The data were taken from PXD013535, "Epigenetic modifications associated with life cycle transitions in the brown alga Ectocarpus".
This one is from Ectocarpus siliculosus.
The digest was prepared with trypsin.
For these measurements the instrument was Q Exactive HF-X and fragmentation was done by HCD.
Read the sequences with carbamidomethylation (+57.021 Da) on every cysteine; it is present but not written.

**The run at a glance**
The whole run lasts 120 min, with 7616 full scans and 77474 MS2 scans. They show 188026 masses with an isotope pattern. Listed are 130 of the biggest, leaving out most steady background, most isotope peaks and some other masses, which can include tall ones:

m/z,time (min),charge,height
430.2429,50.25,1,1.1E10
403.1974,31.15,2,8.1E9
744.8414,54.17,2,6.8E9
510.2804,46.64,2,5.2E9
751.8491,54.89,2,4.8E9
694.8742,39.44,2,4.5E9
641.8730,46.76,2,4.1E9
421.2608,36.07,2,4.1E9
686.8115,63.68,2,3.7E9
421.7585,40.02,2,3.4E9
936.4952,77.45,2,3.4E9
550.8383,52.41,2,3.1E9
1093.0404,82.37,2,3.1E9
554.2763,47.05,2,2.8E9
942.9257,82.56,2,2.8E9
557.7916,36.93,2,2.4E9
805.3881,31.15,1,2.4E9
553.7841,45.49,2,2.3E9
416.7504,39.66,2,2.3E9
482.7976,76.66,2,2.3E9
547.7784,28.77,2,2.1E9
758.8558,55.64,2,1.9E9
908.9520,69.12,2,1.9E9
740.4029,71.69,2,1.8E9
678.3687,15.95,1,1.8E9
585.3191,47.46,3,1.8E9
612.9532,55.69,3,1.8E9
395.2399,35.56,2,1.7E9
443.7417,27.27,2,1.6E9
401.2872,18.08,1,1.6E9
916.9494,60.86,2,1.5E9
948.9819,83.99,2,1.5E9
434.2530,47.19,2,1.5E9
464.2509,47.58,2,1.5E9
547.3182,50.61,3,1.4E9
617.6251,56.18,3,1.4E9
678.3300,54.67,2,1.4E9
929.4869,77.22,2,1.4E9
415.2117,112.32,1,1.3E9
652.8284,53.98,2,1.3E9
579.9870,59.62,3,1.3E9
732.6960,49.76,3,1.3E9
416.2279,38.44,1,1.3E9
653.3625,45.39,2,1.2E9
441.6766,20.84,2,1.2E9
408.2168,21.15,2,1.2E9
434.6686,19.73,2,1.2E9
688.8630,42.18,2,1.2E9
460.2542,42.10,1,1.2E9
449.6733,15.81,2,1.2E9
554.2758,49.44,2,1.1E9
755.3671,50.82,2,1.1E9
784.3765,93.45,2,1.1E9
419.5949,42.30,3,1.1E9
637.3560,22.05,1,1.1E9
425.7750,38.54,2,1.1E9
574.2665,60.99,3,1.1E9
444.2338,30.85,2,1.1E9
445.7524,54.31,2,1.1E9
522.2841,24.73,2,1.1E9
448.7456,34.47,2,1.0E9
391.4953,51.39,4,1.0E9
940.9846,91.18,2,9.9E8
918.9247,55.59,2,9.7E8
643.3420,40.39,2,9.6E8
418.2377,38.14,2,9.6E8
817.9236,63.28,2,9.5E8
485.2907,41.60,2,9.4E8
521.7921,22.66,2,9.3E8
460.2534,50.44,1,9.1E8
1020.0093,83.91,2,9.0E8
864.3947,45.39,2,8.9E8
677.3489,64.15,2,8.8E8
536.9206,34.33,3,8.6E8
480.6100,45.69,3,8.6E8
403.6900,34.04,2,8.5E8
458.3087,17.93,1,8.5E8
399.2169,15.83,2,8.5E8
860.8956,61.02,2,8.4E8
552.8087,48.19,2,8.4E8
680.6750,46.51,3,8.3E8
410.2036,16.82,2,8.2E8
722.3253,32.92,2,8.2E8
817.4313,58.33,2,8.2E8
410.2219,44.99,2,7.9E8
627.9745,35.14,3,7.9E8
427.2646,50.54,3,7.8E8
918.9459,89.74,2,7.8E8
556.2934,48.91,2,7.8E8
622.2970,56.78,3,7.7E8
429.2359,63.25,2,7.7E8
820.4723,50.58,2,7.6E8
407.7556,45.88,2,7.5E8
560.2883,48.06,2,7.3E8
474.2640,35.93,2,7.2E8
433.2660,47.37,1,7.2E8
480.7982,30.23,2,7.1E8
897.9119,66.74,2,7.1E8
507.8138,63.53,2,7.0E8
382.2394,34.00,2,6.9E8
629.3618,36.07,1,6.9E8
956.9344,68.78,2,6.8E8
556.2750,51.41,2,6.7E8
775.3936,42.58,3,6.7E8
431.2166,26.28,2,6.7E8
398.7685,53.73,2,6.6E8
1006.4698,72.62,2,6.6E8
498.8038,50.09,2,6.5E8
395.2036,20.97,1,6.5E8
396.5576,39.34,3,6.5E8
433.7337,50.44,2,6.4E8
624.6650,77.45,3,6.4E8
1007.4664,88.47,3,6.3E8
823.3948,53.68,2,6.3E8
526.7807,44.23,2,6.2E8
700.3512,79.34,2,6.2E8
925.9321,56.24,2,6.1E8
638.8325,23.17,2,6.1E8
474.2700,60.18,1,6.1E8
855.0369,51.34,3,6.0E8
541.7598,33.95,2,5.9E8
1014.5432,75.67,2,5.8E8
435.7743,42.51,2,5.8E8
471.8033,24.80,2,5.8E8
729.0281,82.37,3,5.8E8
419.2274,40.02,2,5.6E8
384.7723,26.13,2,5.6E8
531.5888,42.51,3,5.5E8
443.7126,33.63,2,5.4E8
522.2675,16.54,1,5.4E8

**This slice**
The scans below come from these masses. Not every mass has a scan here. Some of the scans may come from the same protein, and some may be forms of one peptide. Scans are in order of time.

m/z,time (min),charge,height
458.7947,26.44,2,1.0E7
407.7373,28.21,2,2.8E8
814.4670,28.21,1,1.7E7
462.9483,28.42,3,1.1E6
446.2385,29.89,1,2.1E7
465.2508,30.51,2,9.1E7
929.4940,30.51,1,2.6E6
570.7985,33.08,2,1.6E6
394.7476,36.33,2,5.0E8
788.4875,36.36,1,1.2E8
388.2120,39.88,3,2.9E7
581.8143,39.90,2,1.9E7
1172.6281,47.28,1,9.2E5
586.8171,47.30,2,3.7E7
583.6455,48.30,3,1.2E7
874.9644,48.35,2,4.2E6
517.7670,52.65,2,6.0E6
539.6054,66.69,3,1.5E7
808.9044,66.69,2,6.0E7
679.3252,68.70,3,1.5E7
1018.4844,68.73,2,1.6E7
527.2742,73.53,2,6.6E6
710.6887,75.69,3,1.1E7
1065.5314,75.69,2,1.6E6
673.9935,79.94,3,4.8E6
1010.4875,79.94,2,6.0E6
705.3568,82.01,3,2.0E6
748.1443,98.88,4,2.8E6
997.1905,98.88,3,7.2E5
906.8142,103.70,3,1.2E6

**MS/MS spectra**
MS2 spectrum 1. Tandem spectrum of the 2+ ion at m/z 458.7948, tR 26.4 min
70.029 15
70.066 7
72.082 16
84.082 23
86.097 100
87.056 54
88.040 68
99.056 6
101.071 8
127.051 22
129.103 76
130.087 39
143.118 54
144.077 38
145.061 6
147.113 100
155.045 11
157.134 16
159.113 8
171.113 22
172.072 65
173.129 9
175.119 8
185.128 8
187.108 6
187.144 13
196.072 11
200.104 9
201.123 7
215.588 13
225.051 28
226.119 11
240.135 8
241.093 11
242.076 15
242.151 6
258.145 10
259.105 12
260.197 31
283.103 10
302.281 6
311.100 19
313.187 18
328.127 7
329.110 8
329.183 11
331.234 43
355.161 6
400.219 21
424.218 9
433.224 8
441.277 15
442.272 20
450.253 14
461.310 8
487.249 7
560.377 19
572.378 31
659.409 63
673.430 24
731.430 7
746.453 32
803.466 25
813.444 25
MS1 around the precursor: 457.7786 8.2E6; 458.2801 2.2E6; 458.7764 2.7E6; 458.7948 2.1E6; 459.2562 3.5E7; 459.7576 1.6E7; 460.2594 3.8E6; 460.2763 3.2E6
Proposed sequence: GLSVVVSKK (prob. 98%)
From: Cytochrome f (petA, D1J7B1)
Assignments:
72.082 imm(V)
84.082 imm(K-NH3)
86.097 imm(L/I)
129.103 y1-H2O
130.087 y1-NH3
143.118 a2
147.113 y1
171.113 b2
240.135 b3-H2O
258.145 b3
461.310 y4
560.377 y5
Probable second peptide in the scan: NGSSIQAIK, 2+, precursor 459.26. Ions: b2 172.072, b3 259.105, y2 260.197, y3 331.234, y5 572.378, y6 659.409, y8 803.466

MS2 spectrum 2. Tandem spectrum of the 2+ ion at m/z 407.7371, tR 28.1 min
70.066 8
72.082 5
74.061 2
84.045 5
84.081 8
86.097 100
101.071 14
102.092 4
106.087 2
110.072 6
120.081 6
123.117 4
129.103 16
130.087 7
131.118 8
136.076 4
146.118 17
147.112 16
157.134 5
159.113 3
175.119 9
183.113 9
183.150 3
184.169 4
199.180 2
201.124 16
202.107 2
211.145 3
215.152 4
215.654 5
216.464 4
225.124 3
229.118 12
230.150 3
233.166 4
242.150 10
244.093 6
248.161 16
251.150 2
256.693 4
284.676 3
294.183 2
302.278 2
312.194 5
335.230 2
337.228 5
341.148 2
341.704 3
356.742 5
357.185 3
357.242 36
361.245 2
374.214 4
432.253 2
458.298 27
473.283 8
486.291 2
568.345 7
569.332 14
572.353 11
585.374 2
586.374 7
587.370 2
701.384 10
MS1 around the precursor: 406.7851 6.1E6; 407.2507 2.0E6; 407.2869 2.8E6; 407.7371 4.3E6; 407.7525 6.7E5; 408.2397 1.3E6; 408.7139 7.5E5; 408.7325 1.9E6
Proposed sequence: LDQPLTK (prob. 99%)
From: Cytochrome f (petA, D1J7B1)
Assignments:
70.066 imm(P)
74.061 imm(T)
84.045 imm(Q-NH3)
84.081 imm(K-NH3)
86.097 imm(L/I)
101.071 imm(Q)
129.103 y1-H2O
130.087 y1-NH3
147.112 y1
183.150 internal PL-CO
201.124 a2
211.145 internal PL
229.118 b2
230.150 y2-H2O
244.093 internal DQ
248.161 y2
284.676 y5-H2O^2
294.183 internal PLT-H2O
312.194 internal PLT
341.148 internal DQP
361.245 y3
458.298 y4
568.345 y5-H2O
569.332 y5-NH3
701.384 y6

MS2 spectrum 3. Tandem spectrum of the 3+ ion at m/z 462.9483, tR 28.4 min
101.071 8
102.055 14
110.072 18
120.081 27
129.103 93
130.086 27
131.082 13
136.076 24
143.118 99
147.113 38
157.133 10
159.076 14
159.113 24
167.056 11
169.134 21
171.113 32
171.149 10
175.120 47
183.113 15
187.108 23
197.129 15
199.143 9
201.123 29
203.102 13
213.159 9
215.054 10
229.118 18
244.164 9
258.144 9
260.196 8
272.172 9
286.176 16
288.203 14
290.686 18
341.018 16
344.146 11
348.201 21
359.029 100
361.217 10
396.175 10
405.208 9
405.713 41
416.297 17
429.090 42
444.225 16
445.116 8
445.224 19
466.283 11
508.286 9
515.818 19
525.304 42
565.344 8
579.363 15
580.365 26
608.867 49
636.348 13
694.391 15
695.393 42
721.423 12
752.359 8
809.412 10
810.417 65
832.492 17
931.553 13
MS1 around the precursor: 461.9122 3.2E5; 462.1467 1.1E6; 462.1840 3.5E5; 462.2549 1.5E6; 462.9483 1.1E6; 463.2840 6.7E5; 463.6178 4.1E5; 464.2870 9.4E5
Compared with scan 1, this peptide measures about 470.25 Da heavier. Recurring here: that scan's b2, b3 and y1. Shifted by that mass: scan 1's y4 to 931.553 (y8 here).
Proposed sequence: GLSVVVSKKDNIK (prob. 99%)
From: Cytochrome f (petA, D1J7B1)
Assignments:
129.103 y1-H2O
130.086 y1-NH3
143.118 a2
147.113 y1
171.113 b2
258.144 b3
260.196 y2
286.176 internal SVV
466.283 y8^2
515.818 y9^2
565.344 y10^2
608.867 y11^2
832.492 y7
931.553 y8
Probable second peptide in the scan: LDDYKLR, 2+, precursor 461.75. Ions: y1 175.120, b2 229.118, y2 288.203, b3 344.146, y3 416.297, y4 579.363, y5 694.391, y6 809.412

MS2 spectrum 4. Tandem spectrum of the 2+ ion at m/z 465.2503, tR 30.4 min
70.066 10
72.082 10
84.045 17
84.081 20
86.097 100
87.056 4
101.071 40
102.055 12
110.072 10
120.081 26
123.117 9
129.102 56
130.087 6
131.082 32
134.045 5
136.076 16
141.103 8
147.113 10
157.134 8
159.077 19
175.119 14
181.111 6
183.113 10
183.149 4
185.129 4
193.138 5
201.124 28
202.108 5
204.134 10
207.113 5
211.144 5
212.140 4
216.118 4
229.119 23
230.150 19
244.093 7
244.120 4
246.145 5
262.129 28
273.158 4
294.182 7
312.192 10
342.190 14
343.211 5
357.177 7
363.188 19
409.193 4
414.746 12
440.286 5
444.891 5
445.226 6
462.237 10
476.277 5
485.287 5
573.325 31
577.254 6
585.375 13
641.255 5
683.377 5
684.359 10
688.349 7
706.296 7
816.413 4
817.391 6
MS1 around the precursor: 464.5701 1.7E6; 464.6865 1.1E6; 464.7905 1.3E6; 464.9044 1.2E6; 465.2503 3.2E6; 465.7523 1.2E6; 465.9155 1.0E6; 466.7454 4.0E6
Relative to scan 2, the neutral mass is about 115.03 Da heavier. The peaks in common include that scan's b2. Shifted by that mass: scan 2's y2 to 363.188 (y3 here), y3 to 476.277 (y4 here), y4 to 573.325 (y5 here), y6 to 816.413 (y7 here).
Proposed sequence: LDQPLTKD (prob. 99%)
From: Cytochrome f (petA, D1J7B1)
Assignments:
70.066 imm(P)
84.045 imm(Q-NH3)
84.081 imm(K-NH3)
86.097 imm(L/I)
101.071 imm(Q)
134.045 y1
201.124 a2
229.119 b2
294.182 internal PLT-H2O
312.192 internal PLT
342.190 y6-H2O^2
357.177 b3
363.188 y3
440.286 internal PLTK
476.277 y4
573.325 y5
683.377 y6-H2O
684.359 y6-NH3
816.413 y7

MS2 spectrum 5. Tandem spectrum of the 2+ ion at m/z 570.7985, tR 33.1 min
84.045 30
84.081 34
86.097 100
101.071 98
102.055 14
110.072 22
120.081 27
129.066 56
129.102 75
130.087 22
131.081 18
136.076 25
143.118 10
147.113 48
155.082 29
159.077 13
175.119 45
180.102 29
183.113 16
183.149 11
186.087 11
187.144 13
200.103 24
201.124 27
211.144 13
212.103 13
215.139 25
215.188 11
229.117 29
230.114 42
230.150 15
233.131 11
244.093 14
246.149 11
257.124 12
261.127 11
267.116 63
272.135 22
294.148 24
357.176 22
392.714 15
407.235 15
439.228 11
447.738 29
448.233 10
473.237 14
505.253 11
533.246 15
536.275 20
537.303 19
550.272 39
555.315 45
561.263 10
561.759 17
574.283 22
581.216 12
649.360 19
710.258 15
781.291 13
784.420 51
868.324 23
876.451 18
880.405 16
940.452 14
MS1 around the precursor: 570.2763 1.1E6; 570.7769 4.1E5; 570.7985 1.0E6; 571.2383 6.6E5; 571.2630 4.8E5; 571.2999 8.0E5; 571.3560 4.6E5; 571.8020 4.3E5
Compared with scan 4, the neutral mass is about 211.10 Da heavier. The peaks in common include scan 4's b2 and b3. Shifted by that mass: scan 4's y3 to 574.283 (y5 here), y5 to 784.420 (y7 here).
Proposed sequence: LDQPLTKDPN (prob. 98%)
From: Cytochrome f (petA, D1J7B1)
Assignments:
84.045 imm(Q-NH3)
84.081 imm(K-NH3)
86.097 imm(L/I)
101.071 imm(Q)
201.124 a2
212.103 y2-H2O
229.117 b2
230.114 y2
357.176 b3
392.714 y7^2
448.233 y8-NH3^2
473.237 y4
505.253 y9-H2O^2
555.315 internal PLTKD
574.283 y5
784.420 y7

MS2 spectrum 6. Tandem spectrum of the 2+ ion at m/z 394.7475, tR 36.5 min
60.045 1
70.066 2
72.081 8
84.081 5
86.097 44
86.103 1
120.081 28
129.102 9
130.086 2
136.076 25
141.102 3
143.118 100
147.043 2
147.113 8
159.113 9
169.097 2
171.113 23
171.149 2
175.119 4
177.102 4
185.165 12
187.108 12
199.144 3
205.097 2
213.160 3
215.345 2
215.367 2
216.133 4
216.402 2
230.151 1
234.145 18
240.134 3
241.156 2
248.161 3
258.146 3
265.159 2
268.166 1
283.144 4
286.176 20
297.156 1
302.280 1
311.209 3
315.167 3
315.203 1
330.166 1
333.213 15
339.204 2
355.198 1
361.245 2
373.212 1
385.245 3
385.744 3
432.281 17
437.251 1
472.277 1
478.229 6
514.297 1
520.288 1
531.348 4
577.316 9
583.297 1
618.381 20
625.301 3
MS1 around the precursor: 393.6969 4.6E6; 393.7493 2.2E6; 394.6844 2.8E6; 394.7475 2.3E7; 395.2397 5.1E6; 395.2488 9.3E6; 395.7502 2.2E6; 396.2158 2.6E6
Relative to scan 1, the neutral mass is about 128.09 Da lighter. Shared peaks include scan 1's b2, b3 and y1. Shifted by that mass: that scan's y4 to 333.213 (y3 here), y5 to 432.281 (y4 here).
Proposed sequence: GLSVVVSK (prob. 99%)
From: Cytochrome f (petA, D1J7B1)
Assignments:
60.045 imm(S)
72.081 imm(V)
84.081 imm(K-NH3)
86.097 imm(L/I)
129.102 y1-H2O
130.086 y1-NH3
143.118 a2
147.113 y1
159.113 internal SV-CO
169.097 internal SV-H2O
171.113 b2
171.149 internal VV-CO
187.108 internal SV
199.144 internal VV
216.133 y2-H2O
230.151 a3
234.145 y2
240.134 b3-H2O
258.146 b3
268.166 internal SVV-H2O
286.176 internal SVV
315.203 y3-H2O
333.213 y3
339.204 b4-H2O
385.245 internal SVVV
385.744 prec-H2O^2
432.281 y4
531.348 y5
618.381 y6

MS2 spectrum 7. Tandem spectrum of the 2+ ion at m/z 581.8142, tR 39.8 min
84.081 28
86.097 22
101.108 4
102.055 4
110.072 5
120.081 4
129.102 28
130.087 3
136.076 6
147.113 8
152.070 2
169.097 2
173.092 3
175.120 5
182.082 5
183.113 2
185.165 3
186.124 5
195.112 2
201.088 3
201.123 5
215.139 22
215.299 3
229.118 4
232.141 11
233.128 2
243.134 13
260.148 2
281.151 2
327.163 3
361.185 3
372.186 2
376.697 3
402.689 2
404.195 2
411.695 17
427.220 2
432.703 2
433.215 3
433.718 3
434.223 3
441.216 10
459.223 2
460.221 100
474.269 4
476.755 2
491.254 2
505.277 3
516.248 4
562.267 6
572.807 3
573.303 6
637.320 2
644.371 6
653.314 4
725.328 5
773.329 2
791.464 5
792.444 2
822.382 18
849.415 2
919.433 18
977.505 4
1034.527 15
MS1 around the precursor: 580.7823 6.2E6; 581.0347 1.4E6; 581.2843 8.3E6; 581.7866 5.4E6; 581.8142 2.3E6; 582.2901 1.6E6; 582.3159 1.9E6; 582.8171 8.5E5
Proposed sequence: KGGEFGIIEGR (prob. 98%)
From: Uncharacterized protein (Esi_0211_0025, D7FR78)
Assignments:
84.081 imm(K-NH3)
86.097 imm(L/I)
101.108 a1
102.055 imm(E)
120.081 imm(F)
169.097 b2-NH3
175.120 y1
186.124 b2
232.141 y2
361.185 y3
372.186 b4
474.269 y4
572.807 prec-H2O^2
573.303 prec-NH3^2
644.371 y6
977.505 y9
1034.527 y10

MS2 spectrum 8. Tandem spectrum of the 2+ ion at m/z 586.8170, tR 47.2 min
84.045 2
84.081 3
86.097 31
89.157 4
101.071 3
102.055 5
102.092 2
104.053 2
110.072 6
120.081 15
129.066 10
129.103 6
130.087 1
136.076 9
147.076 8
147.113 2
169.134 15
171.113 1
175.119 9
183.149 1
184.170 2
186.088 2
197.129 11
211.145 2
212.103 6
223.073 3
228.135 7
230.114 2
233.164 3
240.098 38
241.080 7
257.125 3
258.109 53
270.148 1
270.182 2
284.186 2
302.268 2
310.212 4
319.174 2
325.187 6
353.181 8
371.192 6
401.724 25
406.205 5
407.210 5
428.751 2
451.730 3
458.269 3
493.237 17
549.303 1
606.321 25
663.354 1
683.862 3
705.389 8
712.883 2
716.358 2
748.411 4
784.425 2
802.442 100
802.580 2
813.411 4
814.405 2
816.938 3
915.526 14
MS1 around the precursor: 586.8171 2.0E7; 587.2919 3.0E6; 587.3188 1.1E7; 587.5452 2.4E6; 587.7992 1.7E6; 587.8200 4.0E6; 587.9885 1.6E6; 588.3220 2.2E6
Proposed sequence: EQLPVLSSGSR (prob. 99%)
From: Uncharacterized protein (Esi_0211_0025, D7FR78)
Assignments:
84.045 imm(E-H2O)
86.097 imm(L/I)
101.071 imm(Q)
102.055 a1
169.134 internal PV-CO
175.119 y1
183.149 internal LP-CO
197.129 internal PV
211.145 internal LP
230.114 a2
240.098 b2-H2O
241.080 b2-NH3
258.109 b2
310.212 internal LPV
319.174 y3
353.181 b3-H2O
371.192 b3
401.724 y8^2
406.205 y4
458.269 y9^2
493.237 y5
549.303 b5-H2O
606.321 y6
705.389 y7
784.425 y8-H2O
802.442 y8
915.526 y9

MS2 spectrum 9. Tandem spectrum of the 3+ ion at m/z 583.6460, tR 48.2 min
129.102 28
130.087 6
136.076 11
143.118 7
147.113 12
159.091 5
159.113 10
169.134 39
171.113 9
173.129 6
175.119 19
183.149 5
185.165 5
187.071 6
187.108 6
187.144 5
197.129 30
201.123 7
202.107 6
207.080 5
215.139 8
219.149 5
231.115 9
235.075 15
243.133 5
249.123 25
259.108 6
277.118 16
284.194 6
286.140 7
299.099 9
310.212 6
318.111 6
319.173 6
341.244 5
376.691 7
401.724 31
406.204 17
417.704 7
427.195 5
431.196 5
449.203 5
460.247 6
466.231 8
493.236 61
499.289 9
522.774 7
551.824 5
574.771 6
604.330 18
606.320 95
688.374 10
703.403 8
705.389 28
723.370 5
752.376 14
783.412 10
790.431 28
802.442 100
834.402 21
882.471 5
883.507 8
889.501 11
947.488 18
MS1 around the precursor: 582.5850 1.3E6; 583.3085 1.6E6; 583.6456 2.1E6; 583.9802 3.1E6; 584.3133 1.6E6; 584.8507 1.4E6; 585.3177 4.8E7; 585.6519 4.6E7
Relative to scan 8, this peptide measures about 576.30 Da heavier. Shared peaks include scan 8's y1, y3, y4, y5, y6, y7, y8 and y8^2. Moved by the same mass: that scan's b2 to 834.402 (b7 here), b3 to 947.488 (b8 here).
Proposed sequence: M[Oxidation]STLKEQLPVLSSGSR (prob. 99%)
From: Uncharacterized protein (Esi_0211_0025, D7FR78)
Assignments:
169.134 internal PV-CO
173.129 internal LS-CO
175.119 y1
187.144 internal TL-CO
197.129 internal PV
201.123 internal LS
207.080 a2
215.139 internal TL
235.075 b2
310.212 internal LPV
318.111 b3-H2O
319.173 y3
401.724 y8^2
406.204 y4
417.704 b7^2
431.196 b4-H2O
449.203 b4
493.236 y5
499.289 internal LKEQ
522.774 b9^2
606.320 y6
705.389 y7
802.442 y8
834.402 b7
947.488 b8

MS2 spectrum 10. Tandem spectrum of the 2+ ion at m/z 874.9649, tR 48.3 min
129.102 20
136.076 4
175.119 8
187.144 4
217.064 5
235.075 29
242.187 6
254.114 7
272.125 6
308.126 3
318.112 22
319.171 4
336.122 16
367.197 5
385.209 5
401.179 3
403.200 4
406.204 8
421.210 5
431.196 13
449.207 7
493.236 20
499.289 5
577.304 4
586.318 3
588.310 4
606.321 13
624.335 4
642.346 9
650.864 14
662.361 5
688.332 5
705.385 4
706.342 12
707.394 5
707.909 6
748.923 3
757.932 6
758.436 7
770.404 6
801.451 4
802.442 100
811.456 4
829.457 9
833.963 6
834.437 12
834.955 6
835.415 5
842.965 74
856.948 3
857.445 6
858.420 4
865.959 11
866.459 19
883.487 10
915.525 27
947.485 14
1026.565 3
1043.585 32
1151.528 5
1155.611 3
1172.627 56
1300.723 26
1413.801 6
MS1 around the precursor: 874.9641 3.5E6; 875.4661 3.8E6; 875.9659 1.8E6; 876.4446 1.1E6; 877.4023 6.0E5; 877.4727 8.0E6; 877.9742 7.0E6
Same neutral mass as scan 9, in a different charge state and at about the same time. Shared peaks include scan 9's b8, y1, y3, y4, y5, y6, y7 and y8.
Proposed sequence: M[Oxidation]STLKEQLPVLSSGSR (prob. 99%)
From: Uncharacterized protein (Esi_0211_0025, D7FR78)
Assignments:
175.119 y1
217.064 b2-H2O
235.075 b2
242.187 internal LK
272.125 b3-CH4SO
308.126 a3
318.112 b3-H2O
319.171 y3
336.122 b3
385.209 b4-CH4SO
406.204 y4
421.210 a4
431.196 b4-H2O
449.207 b4
493.236 y5
499.289 internal LKEQ
577.304 b5
588.310 y6-H2O
606.321 y6
642.346 y12-NH3^2
650.864 y12^2
688.332 b6-H2O
705.385 y7
706.342 b6
748.923 y14-H2O^2
757.932 y14^2
758.436 y14^2 M+1
770.404 b7-CH4SO
801.451 y15^2
802.442 y8
842.965 prec-CH4SO^2
865.959 prec-H2O^2
866.459 prec-H2O^2 M+1
883.487 b8-CH4SO
915.525 y9
947.485 b8
1026.565 y10-NH3
1043.585 y10
1172.627 y11
1300.723 y12
1413.801 y13

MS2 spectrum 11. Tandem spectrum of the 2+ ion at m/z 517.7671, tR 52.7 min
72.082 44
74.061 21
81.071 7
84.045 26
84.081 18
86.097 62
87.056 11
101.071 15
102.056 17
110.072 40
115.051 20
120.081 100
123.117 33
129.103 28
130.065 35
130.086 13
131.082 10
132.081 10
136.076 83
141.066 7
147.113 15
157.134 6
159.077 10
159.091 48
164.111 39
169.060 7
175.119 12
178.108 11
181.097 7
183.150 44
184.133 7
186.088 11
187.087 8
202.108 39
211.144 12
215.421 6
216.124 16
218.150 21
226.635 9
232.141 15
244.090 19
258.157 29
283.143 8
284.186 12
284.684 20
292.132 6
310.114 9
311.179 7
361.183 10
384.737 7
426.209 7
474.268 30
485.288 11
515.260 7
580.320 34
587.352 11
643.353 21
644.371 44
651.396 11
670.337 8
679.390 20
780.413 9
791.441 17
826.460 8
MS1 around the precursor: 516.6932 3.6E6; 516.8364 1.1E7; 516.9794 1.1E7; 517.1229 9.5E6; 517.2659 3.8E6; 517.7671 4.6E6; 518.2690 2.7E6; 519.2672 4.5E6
Against scan 7, the neutral mass is about 128.09 Da lighter. The peaks in common include that scan's y1, y2, y3, y4 and y6. Moved by the same mass: scan 7's b4 to 244.090 (b3 here).
Proposed sequence: GGEFGIIEGR (prob. 99%)
From: Uncharacterized protein (Esi_0211_0025, D7FR78)
Assignments:
84.045 imm(E-H2O)
86.097 imm(L/I)
87.056 a2
102.056 imm(E)
115.051 b2
120.081 imm(F)
175.119 y1
232.141 y2
244.090 b3
361.183 y3
474.268 y4
587.352 y5
644.371 y6
791.441 y7

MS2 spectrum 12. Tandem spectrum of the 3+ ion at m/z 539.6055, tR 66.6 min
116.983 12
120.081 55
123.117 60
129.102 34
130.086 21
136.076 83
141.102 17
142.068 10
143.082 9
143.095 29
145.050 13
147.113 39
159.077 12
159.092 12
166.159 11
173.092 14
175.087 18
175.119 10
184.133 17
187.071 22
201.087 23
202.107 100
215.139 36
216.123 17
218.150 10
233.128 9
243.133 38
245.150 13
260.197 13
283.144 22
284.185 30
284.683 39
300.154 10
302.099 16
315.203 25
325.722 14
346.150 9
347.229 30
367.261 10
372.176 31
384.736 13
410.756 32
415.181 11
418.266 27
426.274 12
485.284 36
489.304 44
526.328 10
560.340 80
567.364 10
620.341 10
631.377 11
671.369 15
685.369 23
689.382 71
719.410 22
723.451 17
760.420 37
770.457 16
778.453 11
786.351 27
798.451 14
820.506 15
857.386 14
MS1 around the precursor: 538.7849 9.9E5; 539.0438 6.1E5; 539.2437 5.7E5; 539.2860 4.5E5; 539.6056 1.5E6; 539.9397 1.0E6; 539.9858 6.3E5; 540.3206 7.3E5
Proposed sequence: LEELGEDAAEAAASLK (prob. 99%)
From: Uncharacterized protein (Esi_0211_0025, D7FR78)
Assignments:
129.102 y1-H2O
130.086 y1-NH3
147.113 y1
215.139 a2
243.133 b2
260.197 y2
300.154 internal ELG
302.099 internal GED
347.229 y3
372.176 b3
415.181 internal LGED
418.266 y4
489.304 y5
560.340 y6
671.369 y7-H2O
689.382 y7
760.420 y8
786.351 b7
857.386 b8

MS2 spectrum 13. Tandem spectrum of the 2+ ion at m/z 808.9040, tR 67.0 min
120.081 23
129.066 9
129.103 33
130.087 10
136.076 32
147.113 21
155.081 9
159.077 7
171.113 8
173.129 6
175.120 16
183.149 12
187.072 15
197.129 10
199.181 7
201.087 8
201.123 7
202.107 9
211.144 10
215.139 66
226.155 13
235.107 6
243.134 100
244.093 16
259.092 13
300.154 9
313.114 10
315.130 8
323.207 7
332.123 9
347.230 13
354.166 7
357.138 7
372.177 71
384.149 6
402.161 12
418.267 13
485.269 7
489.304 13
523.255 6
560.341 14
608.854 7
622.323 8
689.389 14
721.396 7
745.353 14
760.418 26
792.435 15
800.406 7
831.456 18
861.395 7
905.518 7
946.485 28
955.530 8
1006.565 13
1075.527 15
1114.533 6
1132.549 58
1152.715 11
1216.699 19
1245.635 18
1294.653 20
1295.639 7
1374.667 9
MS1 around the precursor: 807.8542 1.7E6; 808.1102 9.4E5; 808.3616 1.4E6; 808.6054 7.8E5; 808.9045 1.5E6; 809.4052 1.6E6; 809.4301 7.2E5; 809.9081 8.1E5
Same neutral mass as scan 12, at another charge and at about the same time. Shared peaks include scan 12's b3, y1, y3, y4, y5, y6, y7 and y8.
Proposed sequence: LEELGEDAAEAAASLK (prob. 99%)
From: Uncharacterized protein (Esi_0211_0025, D7FR78)
Assignments:
129.103 y1-H2O
130.087 y1-NH3
147.113 y1
159.077 internal AS
171.113 internal LG
173.129 internal SL-CO
187.072 internal GE
201.087 internal AE
201.123 internal SL
215.139 a2
243.134 b2
259.092 internal EE
300.154 internal ELG
347.230 y3
354.166 b3-H2O
372.177 b3
418.267 y4
489.304 y5
560.341 y6
689.389 y7
760.418 y8
831.456 y9
946.485 y10
1075.527 y11
1114.533 y12-H2O
1132.549 y12
1245.635 y13
1374.667 y14

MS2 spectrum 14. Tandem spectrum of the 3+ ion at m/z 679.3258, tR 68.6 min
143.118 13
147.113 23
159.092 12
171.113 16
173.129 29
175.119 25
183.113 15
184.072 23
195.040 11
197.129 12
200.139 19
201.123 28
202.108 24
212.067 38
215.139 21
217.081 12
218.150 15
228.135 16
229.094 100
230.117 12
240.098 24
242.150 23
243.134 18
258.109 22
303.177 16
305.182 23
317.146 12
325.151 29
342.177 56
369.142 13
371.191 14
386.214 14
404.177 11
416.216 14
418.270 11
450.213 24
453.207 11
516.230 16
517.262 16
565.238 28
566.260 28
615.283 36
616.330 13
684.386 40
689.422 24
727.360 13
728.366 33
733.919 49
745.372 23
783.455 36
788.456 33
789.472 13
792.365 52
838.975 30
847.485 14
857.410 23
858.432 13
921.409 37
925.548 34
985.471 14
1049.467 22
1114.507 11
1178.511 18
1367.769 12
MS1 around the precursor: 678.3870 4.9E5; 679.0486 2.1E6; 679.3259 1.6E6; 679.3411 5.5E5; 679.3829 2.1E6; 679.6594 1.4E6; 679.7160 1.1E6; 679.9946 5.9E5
Proposed sequence: LSSSAAVEIEQELNDM[Oxidation]GAR (prob. 99%)
From: Uncharacterized protein (Esi_0211_0025, D7FR78)
Assignments:
173.129 a2
175.119 y1
183.113 b2-H2O
201.123 b2
242.150 internal AAV
303.177 y3
317.146 internal SSAA
371.191 internal IEQ
386.214 y4-CH4SO
450.213 y4
516.230 y9-H2O^2
517.262 b6
565.238 y5
615.283 y6-CH4SO
616.330 b7
727.360 b8-H2O
728.366 y7-CH4SO
745.372 b8
792.365 y7
857.410 y8-CH4SO
921.409 y8
985.471 y9-CH4SO
1049.467 y9
1114.507 y10-CH4SO
1178.511 y10

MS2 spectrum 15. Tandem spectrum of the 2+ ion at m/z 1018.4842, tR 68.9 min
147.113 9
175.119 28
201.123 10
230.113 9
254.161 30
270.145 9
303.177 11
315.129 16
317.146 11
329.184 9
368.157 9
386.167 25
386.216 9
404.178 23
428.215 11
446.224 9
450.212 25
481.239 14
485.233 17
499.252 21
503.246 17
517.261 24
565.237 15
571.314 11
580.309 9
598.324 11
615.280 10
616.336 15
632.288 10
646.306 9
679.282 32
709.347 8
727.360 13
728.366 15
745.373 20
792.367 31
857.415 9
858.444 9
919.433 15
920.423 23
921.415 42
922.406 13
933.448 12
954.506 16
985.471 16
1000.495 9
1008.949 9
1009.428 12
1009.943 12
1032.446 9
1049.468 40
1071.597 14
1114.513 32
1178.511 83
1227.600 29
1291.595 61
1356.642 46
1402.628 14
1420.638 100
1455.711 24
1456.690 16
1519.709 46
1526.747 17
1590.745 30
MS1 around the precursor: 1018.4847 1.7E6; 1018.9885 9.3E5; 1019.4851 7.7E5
The same neutral mass as scan 14, at another charge and at about the same time. Recurring here: scan 14's y1, y3, y4, y5, y7, y8, y9 and y10.
Proposed sequence: LSSSAAVEIEQELNDM[Oxidation]GAR (prob. 99%)
From: Uncharacterized protein (Esi_0211_0025, D7FR78)
Assignments:
175.119 y1
201.123 b2
230.113 internal SAA
270.145 b3-H2O
303.177 y3
317.146 internal SSAA
329.184 internal SAAV
386.216 y4-CH4SO
428.215 b5-H2O
446.224 b5
450.212 y4
485.233 internal QELN
499.252 b6-H2O
517.261 b6
565.237 y5
598.324 b7-H2O
615.280 y6-CH4SO
616.336 b7
646.306 y11^2
679.282 y6
727.360 b8-H2O
728.366 y7-CH4SO
745.373 b8
792.367 y7
857.415 y8-CH4SO
921.415 y8
985.471 y9-CH4SO
1032.446 y9-NH3
1049.468 y9
1114.513 y10-CH4SO
1178.511 y10
1227.600 y11-CH4SO
1291.595 y11
1356.642 y12-CH4SO
1402.628 y12-H2O
1420.638 y12
1455.711 y13-CH4SO
1519.709 y13
1526.747 y14-CH4SO
1590.745 y14

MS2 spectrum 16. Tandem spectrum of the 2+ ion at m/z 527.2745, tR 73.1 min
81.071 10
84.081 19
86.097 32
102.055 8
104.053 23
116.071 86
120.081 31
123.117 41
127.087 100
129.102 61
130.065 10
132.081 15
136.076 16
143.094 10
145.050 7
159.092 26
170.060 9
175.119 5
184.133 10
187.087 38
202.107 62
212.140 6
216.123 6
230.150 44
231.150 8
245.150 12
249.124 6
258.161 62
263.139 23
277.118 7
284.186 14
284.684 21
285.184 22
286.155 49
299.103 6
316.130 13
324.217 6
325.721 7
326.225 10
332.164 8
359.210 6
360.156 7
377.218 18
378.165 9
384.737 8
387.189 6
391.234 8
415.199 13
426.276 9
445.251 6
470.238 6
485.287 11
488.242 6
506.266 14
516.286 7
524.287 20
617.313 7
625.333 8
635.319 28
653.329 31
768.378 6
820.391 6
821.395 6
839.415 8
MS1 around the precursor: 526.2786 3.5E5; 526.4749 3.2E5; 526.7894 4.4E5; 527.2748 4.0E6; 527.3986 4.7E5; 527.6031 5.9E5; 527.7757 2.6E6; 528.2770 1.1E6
Proposed sequence: VWEFTKFP (prob. 95%)
From: Uncharacterized protein (Esi_0211_0025, D7FR78)
Assignments:
84.081 imm(K-NH3)
102.055 imm(E)
116.071 y1
120.081 imm(F)
159.092 imm(W)
258.161 a2
263.139 y2
286.155 b2
359.210 internal FTK-H2O
360.156 internal EFT-H2O
377.218 internal FTK
378.165 internal EFT
391.234 y3
415.199 b3
524.287 internal FTKF

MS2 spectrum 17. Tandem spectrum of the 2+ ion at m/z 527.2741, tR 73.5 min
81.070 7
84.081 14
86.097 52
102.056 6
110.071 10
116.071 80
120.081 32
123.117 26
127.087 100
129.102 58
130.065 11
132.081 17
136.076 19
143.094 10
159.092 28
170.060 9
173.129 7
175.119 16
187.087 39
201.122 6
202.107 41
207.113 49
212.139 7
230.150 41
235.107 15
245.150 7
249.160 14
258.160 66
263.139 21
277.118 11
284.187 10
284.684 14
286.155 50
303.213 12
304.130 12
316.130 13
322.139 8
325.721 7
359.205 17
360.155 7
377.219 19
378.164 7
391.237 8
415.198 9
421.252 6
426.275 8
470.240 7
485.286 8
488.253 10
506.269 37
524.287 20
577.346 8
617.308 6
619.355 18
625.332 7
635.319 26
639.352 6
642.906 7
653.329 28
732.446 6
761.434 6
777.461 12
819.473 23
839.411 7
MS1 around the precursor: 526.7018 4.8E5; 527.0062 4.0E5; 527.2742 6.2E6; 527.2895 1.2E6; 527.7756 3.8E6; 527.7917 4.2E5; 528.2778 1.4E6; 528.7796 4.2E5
Same precursor as scan 16 and at about the same time. Shared peaks include scan 16's b2, b3, y1, y2 and y3.
Proposed sequence: VWEFTKFP (prob. 95%)
From: Uncharacterized protein (Esi_0211_0025, D7FR78)
Assignments:
84.081 imm(K-NH3)
102.056 imm(E)
116.071 y1
120.081 imm(F)
159.092 imm(W)
258.160 a2
263.139 y2
286.155 b2
360.155 internal EFT-H2O
377.219 internal FTK
378.164 internal EFT
391.237 y3
415.198 b3
524.287 internal FTKF
639.352 y5

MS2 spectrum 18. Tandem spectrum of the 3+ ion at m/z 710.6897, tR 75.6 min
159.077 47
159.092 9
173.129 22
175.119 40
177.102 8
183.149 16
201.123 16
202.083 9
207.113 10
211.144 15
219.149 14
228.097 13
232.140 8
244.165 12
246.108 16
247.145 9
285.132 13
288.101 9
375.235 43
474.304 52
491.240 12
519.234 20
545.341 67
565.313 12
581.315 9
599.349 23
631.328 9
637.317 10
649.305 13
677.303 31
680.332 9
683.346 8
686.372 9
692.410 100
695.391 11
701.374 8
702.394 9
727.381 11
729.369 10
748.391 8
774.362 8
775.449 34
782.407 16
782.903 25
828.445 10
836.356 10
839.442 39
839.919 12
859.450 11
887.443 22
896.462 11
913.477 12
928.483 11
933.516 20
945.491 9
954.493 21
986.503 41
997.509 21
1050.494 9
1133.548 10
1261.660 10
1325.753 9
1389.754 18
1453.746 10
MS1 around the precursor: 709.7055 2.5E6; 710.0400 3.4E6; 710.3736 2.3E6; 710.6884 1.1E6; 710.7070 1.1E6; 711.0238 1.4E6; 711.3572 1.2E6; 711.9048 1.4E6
Proposed sequence: SASFFHPIVM[Oxidation]GTM[Oxidation]FAVSLR (prob. 99%)
From: Uncharacterized protein (Esi_0211_0025, D7FR78)
Assignments:
159.077 b2
173.129 internal SL-CO
175.119 y1
183.149 internal PI-CO
201.123 internal SL
211.144 internal PI
228.097 b3-H2O
246.108 b3
285.132 internal FH
375.235 y3
474.304 y4
519.234 internal SFFH
545.341 y5
677.303 b6
692.410 y6
727.381 y13^2
774.362 b7
775.449 y7-CH4SO
839.442 y7
859.450 a8
887.443 b8
933.516 y9-CH4SO
986.503 b9
997.509 y9
1133.548 b10
1389.754 y13-CH4SO
1453.746 y13

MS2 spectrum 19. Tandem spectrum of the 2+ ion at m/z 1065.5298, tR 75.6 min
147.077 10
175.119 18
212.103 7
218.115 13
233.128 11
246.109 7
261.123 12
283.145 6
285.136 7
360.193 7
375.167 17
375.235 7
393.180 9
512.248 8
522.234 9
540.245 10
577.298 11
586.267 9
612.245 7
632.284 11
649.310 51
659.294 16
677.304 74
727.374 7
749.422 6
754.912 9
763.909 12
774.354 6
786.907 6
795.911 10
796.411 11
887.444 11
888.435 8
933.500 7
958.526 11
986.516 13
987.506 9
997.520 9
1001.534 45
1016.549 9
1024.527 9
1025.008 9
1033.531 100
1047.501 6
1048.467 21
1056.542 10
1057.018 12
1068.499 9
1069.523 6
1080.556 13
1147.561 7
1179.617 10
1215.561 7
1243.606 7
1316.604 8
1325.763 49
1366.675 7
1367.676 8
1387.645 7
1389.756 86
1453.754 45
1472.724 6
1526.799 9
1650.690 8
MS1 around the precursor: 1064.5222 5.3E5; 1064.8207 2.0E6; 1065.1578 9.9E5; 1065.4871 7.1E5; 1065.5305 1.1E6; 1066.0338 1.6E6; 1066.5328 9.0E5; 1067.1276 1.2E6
The same neutral mass as scan 18, in a different charge state and at about the same time. Recurring here: that scan's b7, b8, b9, y1, y3, y9, y13 and y13^2.
Proposed sequence: SASFFHPIVM[Oxidation]GTM[Oxidation]FAVSLR (prob. 99%)
From: Uncharacterized protein (Esi_0211_0025, D7FR78)
Assignments:
175.119 y1
218.115 a3
246.109 b3
360.193 internal IVM[Oxidation]
375.167 b4-H2O
375.235 y3
393.180 b4
512.248 a5
522.234 b5-H2O
540.245 b5
649.310 a6
659.294 b6-H2O
677.304 b6
727.374 y13^2
763.909 y14-CH4SO^2
774.354 b7
786.907 y14-H2O^2
795.911 y14^2
796.411 y14^2 M+1
887.444 b8
986.516 b9
997.520 y9
1033.531 prec-CH4SO^2
1057.018 prec-NH3^2
1080.556 y10-CH4SO
1179.617 y11-CH4SO
1243.606 y11
1389.756 y13-CH4SO
1453.754 y13

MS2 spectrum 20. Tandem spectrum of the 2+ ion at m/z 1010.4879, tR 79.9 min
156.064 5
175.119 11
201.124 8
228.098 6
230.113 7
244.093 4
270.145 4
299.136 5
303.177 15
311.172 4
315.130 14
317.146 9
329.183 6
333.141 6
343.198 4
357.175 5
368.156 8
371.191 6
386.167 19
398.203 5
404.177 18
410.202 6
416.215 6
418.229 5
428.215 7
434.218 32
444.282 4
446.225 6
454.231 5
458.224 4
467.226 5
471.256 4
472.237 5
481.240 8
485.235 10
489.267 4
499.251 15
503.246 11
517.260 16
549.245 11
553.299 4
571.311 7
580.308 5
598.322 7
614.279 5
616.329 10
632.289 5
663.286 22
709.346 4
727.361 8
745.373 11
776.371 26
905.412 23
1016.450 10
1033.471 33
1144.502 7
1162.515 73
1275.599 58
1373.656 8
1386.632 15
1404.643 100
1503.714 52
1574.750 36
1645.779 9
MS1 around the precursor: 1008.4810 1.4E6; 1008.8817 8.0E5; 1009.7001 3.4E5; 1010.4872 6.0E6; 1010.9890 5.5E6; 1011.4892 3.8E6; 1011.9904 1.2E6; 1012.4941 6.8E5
Compared with scan 15, this peptide measures about 15.99 Da lighter. Shared peaks include that scan's b2, b5, b6, b7, b8, y1 and y3. Moved by the same mass: that scan's y4 to 434.218, y5 to 549.245, y6 to 663.286, y7 to 776.371, y8 to 905.412.
Proposed sequence: LSSSAAVEIEQELNDMGAR (prob. 99%)
From: Uncharacterized protein (Esi_0211_0025, D7FR78)
Assignments:
175.119 y1
201.124 b2
230.113 internal SAA
270.145 b3-H2O
303.177 y3
317.146 internal SSAA
329.183 internal SAAV
333.141 internal SSSA
357.175 b4-H2O
371.191 internal IEQ
418.229 a5
428.215 b5-H2O
434.218 y4
446.225 b5
485.235 internal QELN
489.267 a6
499.251 b6-H2O
517.260 b6
549.245 y5
598.322 b7-H2O
616.329 b7
663.286 y6
727.361 b8-H2O
745.373 b8
776.371 y7
905.412 y8
1016.450 y9-NH3
1033.471 y9
1144.502 y10-H2O
1162.515 y10
1275.599 y11
1386.632 y12-H2O
1404.643 y12
1503.714 y13
1574.750 y14
1645.779 y15

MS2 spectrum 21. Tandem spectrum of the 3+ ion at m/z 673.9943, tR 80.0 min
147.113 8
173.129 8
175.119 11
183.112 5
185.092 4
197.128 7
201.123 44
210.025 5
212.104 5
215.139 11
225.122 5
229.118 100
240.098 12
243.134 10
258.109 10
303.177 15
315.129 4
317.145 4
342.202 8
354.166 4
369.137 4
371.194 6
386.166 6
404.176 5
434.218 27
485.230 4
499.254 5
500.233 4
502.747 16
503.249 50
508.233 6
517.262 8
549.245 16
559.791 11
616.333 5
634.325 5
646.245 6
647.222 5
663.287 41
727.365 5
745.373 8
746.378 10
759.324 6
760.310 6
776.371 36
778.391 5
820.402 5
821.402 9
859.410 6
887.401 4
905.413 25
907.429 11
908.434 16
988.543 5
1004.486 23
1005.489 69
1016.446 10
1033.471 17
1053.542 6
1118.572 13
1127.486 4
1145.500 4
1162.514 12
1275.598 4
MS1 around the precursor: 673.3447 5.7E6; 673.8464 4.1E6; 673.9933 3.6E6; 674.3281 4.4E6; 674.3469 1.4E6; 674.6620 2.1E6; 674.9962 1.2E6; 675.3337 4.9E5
Same neutral mass as scan 20, in a different charge state and at about the same time. Shared peaks include scan 20's y4, y5, y6, y7, y8, y9, y10 and y11.
Proposed sequence: LSSSAAVEIEQELNDMGAR (prob. 99%)
From: Uncharacterized protein (Esi_0211_0025, D7FR78)
Assignments:
173.129 a2
175.119 y1
183.112 b2-H2O
201.123 b2
303.177 y3
317.145 internal SSAA
371.194 internal IEQ
434.218 y4
499.254 b6-H2O
500.233 internal EIEQ
508.233 y9-H2O^2
517.262 b6
549.245 y5
616.333 b7
663.287 y6
727.365 b8-H2O
745.373 b8
776.371 y7
887.401 y8-H2O
905.413 y8
1016.446 y9-NH3
1033.471 y9
1162.514 y10
1275.598 y11
Probable second peptide in the scan: VELPSWCDLVK, 2+, precursor 673.34. Ions: y1 147.113, b2 229.118, b3 342.202, y5 634.325, y6 820.402, y7 907.429, y8 1004.486

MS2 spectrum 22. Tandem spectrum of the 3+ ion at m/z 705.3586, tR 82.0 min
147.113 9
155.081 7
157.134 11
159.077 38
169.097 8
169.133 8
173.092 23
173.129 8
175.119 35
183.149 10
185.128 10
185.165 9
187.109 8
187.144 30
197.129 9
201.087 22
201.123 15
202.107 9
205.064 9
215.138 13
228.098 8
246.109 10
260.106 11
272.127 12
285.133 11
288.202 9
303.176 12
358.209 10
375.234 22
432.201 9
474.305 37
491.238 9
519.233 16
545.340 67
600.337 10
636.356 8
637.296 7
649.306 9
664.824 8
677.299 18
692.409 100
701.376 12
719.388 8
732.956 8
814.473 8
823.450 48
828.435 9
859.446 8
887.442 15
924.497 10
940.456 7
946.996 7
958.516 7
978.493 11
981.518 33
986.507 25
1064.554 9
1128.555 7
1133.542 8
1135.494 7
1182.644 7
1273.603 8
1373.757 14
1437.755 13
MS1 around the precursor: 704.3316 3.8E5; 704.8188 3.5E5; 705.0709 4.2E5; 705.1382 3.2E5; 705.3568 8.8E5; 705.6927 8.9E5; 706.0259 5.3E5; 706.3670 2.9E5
Compared with scan 19, the neutral mass is about 15.99 Da lighter. The peaks in common include that scan's b3, b6, b8, b9, y1 and y3. Moved by the same mass, divided by the ion's charge: that scan's y9 to 981.518, y13 to 1437.755, y13^2 to 719.388.
Proposed sequence: SASFFHPIVM[Oxidation]GTMFAVSLR (prob. 99%)
From: Uncharacterized protein (Esi_0211_0025, D7FR78)
Assignments:
159.077 b2
169.097 internal VS-H2O
173.129 internal SL-CO
175.119 y1
187.109 internal VS
201.123 internal SL
205.064 internal M[Oxidation]G
228.098 b3-H2O
246.109 b3
285.133 internal FH
288.202 y2
358.209 y3-NH3
375.234 y3
432.201 internal FFH
474.305 y4
519.233 internal SFFH
545.340 y5
649.306 a6
677.299 b6
692.409 y6
719.388 y13^2
823.450 y7
859.446 a8
887.442 b8
924.497 y8
958.516 a9
978.493 y17^2
981.518 y9
986.507 b9
1064.554 y10-CH4SO
1128.555 y10
1133.542 b10
1273.603 b12-H2O
1373.757 y13-CH4SO
1437.755 y13

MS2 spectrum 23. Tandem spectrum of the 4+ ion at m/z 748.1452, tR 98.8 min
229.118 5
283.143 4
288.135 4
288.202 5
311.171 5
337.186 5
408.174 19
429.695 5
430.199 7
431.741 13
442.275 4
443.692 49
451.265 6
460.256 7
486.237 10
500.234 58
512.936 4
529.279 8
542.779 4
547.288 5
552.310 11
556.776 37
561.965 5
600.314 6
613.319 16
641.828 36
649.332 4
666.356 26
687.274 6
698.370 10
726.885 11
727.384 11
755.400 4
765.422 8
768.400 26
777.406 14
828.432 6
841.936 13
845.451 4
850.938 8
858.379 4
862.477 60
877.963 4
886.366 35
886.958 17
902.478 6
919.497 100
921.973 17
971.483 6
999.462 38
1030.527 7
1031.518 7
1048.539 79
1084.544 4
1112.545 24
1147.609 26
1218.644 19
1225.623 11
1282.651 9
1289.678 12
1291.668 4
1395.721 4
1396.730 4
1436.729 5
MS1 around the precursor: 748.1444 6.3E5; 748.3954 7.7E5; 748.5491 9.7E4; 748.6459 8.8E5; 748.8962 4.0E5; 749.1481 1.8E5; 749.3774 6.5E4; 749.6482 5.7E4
Proposed sequence: DRHYDAGALLLGLGTFAAVEGPVNTYLR (prob. 99%)
From: Uncharacterized protein (Esi_0211_0025, D7FR78)
Assignments:
229.118 internal VE
288.202 y2
311.171 internal PVN
408.174 b7^2
431.741 y7^2
443.692 b8^2
451.265 y3
460.256 y8^2
500.234 b9^2
552.310 y4
556.776 b10^2
613.319 b11^2
641.828 b12^2
649.332 y5-NH3
666.356 y5
698.370 b13^2
726.885 b14^2
727.384 b14^2 M+1
765.422 y6
768.400 b15-H2O^2
777.406 b15^2
841.936 b16-H2O^2
845.451 y7-NH3
850.938 b16^2
862.477 y7
902.478 y8-NH3
919.497 y8
921.973 b18^2
999.462 b9
1030.527 y9-H2O
1031.518 y9-NH3
1048.539 y9
1084.544 a10
1112.545 b10
1147.609 y10
1218.644 y11
1225.623 b11
1282.651 b12
1289.678 y12

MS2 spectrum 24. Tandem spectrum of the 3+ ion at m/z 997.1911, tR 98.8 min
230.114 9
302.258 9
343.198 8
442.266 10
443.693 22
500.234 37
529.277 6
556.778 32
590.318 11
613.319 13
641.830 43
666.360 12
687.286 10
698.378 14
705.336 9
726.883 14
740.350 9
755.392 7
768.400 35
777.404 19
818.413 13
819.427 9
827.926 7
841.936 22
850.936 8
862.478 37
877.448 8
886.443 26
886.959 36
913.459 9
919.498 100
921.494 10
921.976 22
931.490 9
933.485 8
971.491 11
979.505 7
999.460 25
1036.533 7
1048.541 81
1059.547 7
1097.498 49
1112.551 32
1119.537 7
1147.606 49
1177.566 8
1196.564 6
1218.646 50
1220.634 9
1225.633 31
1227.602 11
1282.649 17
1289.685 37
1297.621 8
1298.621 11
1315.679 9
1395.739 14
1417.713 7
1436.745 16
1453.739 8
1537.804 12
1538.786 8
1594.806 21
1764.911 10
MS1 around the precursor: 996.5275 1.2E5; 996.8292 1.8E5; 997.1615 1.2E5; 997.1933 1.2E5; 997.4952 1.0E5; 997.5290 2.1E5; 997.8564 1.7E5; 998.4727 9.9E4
Same neutral mass as scan 23, in a different charge state and at about the same time. Shared peaks include scan 23's b18^2, y5, y7, y8, y9, y10, y11 and y12.
Proposed sequence: DRHYDAGALLLGLGTFAAVEGPVNTYLR (prob. 99%)
From: Uncharacterized protein (Esi_0211_0025, D7FR78)
Assignments:
443.693 b8^2
500.234 b9^2
556.778 b10^2
613.319 b11^2
641.830 b12^2
666.360 y5
687.286 b5
698.378 b13^2
726.883 b14^2
768.400 b15-H2O^2
777.404 b15^2
841.936 b16-H2O^2
850.936 b16^2
862.478 y7
877.448 b17-H2O^2
913.459 b18-NH3^2
919.498 y8
921.976 b18^2
999.460 b9
1048.541 y9
1112.551 b10
1147.606 y10
1218.646 y11
1225.633 b11
1282.649 b12
1289.685 y12
1395.739 b13
1436.745 y13
1537.804 y14
1594.806 y15
1764.911 y17

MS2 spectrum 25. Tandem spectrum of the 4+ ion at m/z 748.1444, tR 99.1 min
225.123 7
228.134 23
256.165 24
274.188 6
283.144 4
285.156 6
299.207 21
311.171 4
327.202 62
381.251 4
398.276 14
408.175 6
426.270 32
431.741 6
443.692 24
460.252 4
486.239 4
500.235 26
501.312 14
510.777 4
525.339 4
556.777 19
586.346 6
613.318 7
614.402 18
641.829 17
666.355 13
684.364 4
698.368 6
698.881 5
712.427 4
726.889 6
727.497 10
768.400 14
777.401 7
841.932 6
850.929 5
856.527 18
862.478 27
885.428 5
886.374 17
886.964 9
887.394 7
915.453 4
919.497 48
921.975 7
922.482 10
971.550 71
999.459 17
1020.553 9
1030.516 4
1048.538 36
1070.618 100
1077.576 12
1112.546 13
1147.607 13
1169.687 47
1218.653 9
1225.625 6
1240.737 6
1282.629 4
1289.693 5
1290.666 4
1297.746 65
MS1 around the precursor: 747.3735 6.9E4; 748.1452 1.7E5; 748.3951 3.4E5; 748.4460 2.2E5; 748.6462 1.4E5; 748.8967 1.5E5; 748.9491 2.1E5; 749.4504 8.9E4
The same neutral mass as scan 24, at another charge and at about the same time. Recurring here: scan 24's b18^2, y5, y7, y8, y9, y10, y11 and y12.
Proposed sequence: DRHYDAGALLLGLGTFAAVEGPVNTYLR (prob. 99%)
From: Uncharacterized protein (Esi_0211_0025, D7FR78)
Assignments:
228.134 internal GLG
311.171 internal PVN
408.175 b7^2
431.741 y7^2
443.692 b8^2
460.252 y8^2
500.235 b9^2
556.777 b10^2
613.318 b11^2
641.829 b12^2
666.355 y5
698.368 b13^2
726.889 b14^2
768.400 b15-H2O^2
777.401 b15^2
841.932 b16-H2O^2
850.929 b16^2
862.478 y7
886.374 b8
919.497 y8
921.975 b18^2
922.482 b18^2 M+1
999.459 b9
1048.538 y9
1112.546 b10
1147.607 y10
1218.653 y11
1225.625 b11
1289.693 y12
Probable second peptide in the scan: VVGAVVDEIINLVR, 2+, precursor 748.45. Ions: b3 256.165, y2 274.188, b4 327.202, b5 426.270, y4 501.312, b6 525.339, y7 856.527, y8 971.550, y9 1070.618, y10 1169.687, y12 1297.746

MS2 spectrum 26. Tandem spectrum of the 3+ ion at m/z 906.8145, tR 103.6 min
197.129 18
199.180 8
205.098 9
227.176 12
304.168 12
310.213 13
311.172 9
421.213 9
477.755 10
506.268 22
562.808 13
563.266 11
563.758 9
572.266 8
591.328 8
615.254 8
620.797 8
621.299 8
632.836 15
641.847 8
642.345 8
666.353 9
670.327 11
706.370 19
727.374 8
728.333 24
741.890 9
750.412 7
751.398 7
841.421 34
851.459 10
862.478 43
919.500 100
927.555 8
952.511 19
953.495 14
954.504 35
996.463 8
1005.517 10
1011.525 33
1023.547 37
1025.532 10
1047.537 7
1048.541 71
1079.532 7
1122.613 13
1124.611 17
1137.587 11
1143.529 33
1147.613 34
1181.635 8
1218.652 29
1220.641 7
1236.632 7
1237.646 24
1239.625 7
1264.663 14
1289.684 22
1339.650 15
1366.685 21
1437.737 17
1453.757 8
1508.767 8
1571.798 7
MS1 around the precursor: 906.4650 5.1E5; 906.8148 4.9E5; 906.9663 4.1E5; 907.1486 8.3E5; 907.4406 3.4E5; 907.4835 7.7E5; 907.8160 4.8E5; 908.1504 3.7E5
Against scan 25, this peptide measures about 271.13 Da lighter. Recurring here: that scan's y5, y7, y8, y9, y10, y11 and y12. Shifted by that mass, divided by the ion's charge: that scan's b8 to 615.254 (b6 here), b9 to 728.333 (b7 here), b10 to 841.421 (b8 here), b10^2 to 421.213 (b8^2 here), b11 to 954.504 (b9 here).
Proposed sequence: HYDAGALLLGLGTFAAVEGPVNTYLR (prob. 99%)
From: Uncharacterized protein (Esi_0211_0025, D7FR78)
Assignments:
197.129 internal PV
199.180 internal LL-CO
227.176 internal LL
311.172 internal PVN
421.213 b8^2
477.755 b9^2
506.268 b10^2
562.808 b11^2
615.254 b6
632.836 b13-H2O^2
641.847 b13^2
642.345 b13^2 M+1
666.353 y5
706.370 b14-H2O^2
728.333 b7
741.890 b15-H2O^2
841.421 b8
862.478 y7
919.500 y8
954.504 b9
1011.525 b10
1048.541 y9
1124.611 b11
1147.613 y10
1181.635 b12
1218.652 y11
1264.663 b13-H2O
1289.684 y12
Probable second peptide in the scan: FGVAAEDVATTAYEIVR, 2+, precursor 906.46. Ions: b2 205.098, b3 304.168, y6 750.412, y7 851.459, y8 952.511, y9 1023.547, y10 1122.613, y11 1237.646, y12 1366.685, y14 1508.767

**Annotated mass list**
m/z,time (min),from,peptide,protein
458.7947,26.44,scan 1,GLSVVVSKK,petA
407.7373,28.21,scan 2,LDQPLTK,petA
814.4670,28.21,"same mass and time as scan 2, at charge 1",LDQPLTK,petA
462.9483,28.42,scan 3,GLSVVVSKKDNIK,petA
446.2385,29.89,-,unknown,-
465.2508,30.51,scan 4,LDQPLTKD,petA
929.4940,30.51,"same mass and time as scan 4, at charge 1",LDQPLTKD,petA
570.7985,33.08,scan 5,LDQPLTKDPN,petA
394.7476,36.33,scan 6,GLSVVVSK,petA
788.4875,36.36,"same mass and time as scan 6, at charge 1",GLSVVVSK,petA
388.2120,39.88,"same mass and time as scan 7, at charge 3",KGGEFGIIEGR,Uncharacterized protein (D7FR78)
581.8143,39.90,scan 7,KGGEFGIIEGR,Uncharacterized protein (D7FR78)
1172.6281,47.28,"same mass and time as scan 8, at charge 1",EQLPVLSSGSR,Uncharacterized protein (D7FR78)
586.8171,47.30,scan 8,EQLPVLSSGSR,Uncharacterized protein (D7FR78)
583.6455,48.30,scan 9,M[Oxidation]STLKEQLPVLSSGSR,Uncharacterized protein (D7FR78)
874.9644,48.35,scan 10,M[Oxidation]STLKEQLPVLSSGSR,Uncharacterized protein (D7FR78)
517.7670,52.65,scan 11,GGEFGIIEGR,Uncharacterized protein (D7FR78)
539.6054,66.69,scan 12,LEELGEDAAEAAASLK,Uncharacterized protein (D7FR78)
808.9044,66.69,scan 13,LEELGEDAAEAAASLK,Uncharacterized protein (D7FR78)
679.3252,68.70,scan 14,LSSSAAVEIEQELNDM[Oxidation]GAR,Uncharacterized protein (D7FR78)
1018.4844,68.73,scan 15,LSSSAAVEIEQELNDM[Oxidation]GAR,Uncharacterized protein (D7FR78)
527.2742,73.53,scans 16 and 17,VWEFTKFP,Uncharacterized protein (D7FR78)
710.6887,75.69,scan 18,SASFFHPIVM[Oxidation]GTM[Oxidation]FAVSLR,Uncharacterized protein (D7FR78)
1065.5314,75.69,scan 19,SASFFHPIVM[Oxidation]GTM[Oxidation]FAVSLR,Uncharacterized protein (D7FR78)
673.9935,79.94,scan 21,LSSSAAVEIEQELNDMGAR,Uncharacterized protein (D7FR78)
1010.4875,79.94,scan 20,LSSSAAVEIEQELNDMGAR,Uncharacterized protein (D7FR78)
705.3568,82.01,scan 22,SASFFHPIVM[Oxidation]GTMFAVSLR,Uncharacterized protein (D7FR78)
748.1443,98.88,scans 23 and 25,DRHYDAGALLLGLGTFAAVEGPVNTYLR,Uncharacterized protein (D7FR78)
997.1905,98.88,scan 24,DRHYDAGALLLGLGTFAAVEGPVNTYLR,Uncharacterized protein (D7FR78)
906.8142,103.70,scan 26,HYDAGALLLGLGTFAAVEGPVNTYLR,Uncharacterized protein (D7FR78)

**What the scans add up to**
- Scans 1, 2, 3, 4, 5 and 6: 6 peptides of Cytochrome f (petA, D1J7B1). These scans cover residues 240-262 of its 315 residues.
- Scans 7, 8, 9, 10, 11, 12, 13, 14, 15, 16, 17, 18, 19, 20, 21, 22, 23, 24, 25 and 26: 10 peptides of Uncharacterized protein (Esi_0211_0025, D7FR78). These scans cover residues 94-123, 141-156, 172-187, 193-211, 222-249 and 315-322 of its 322 residues.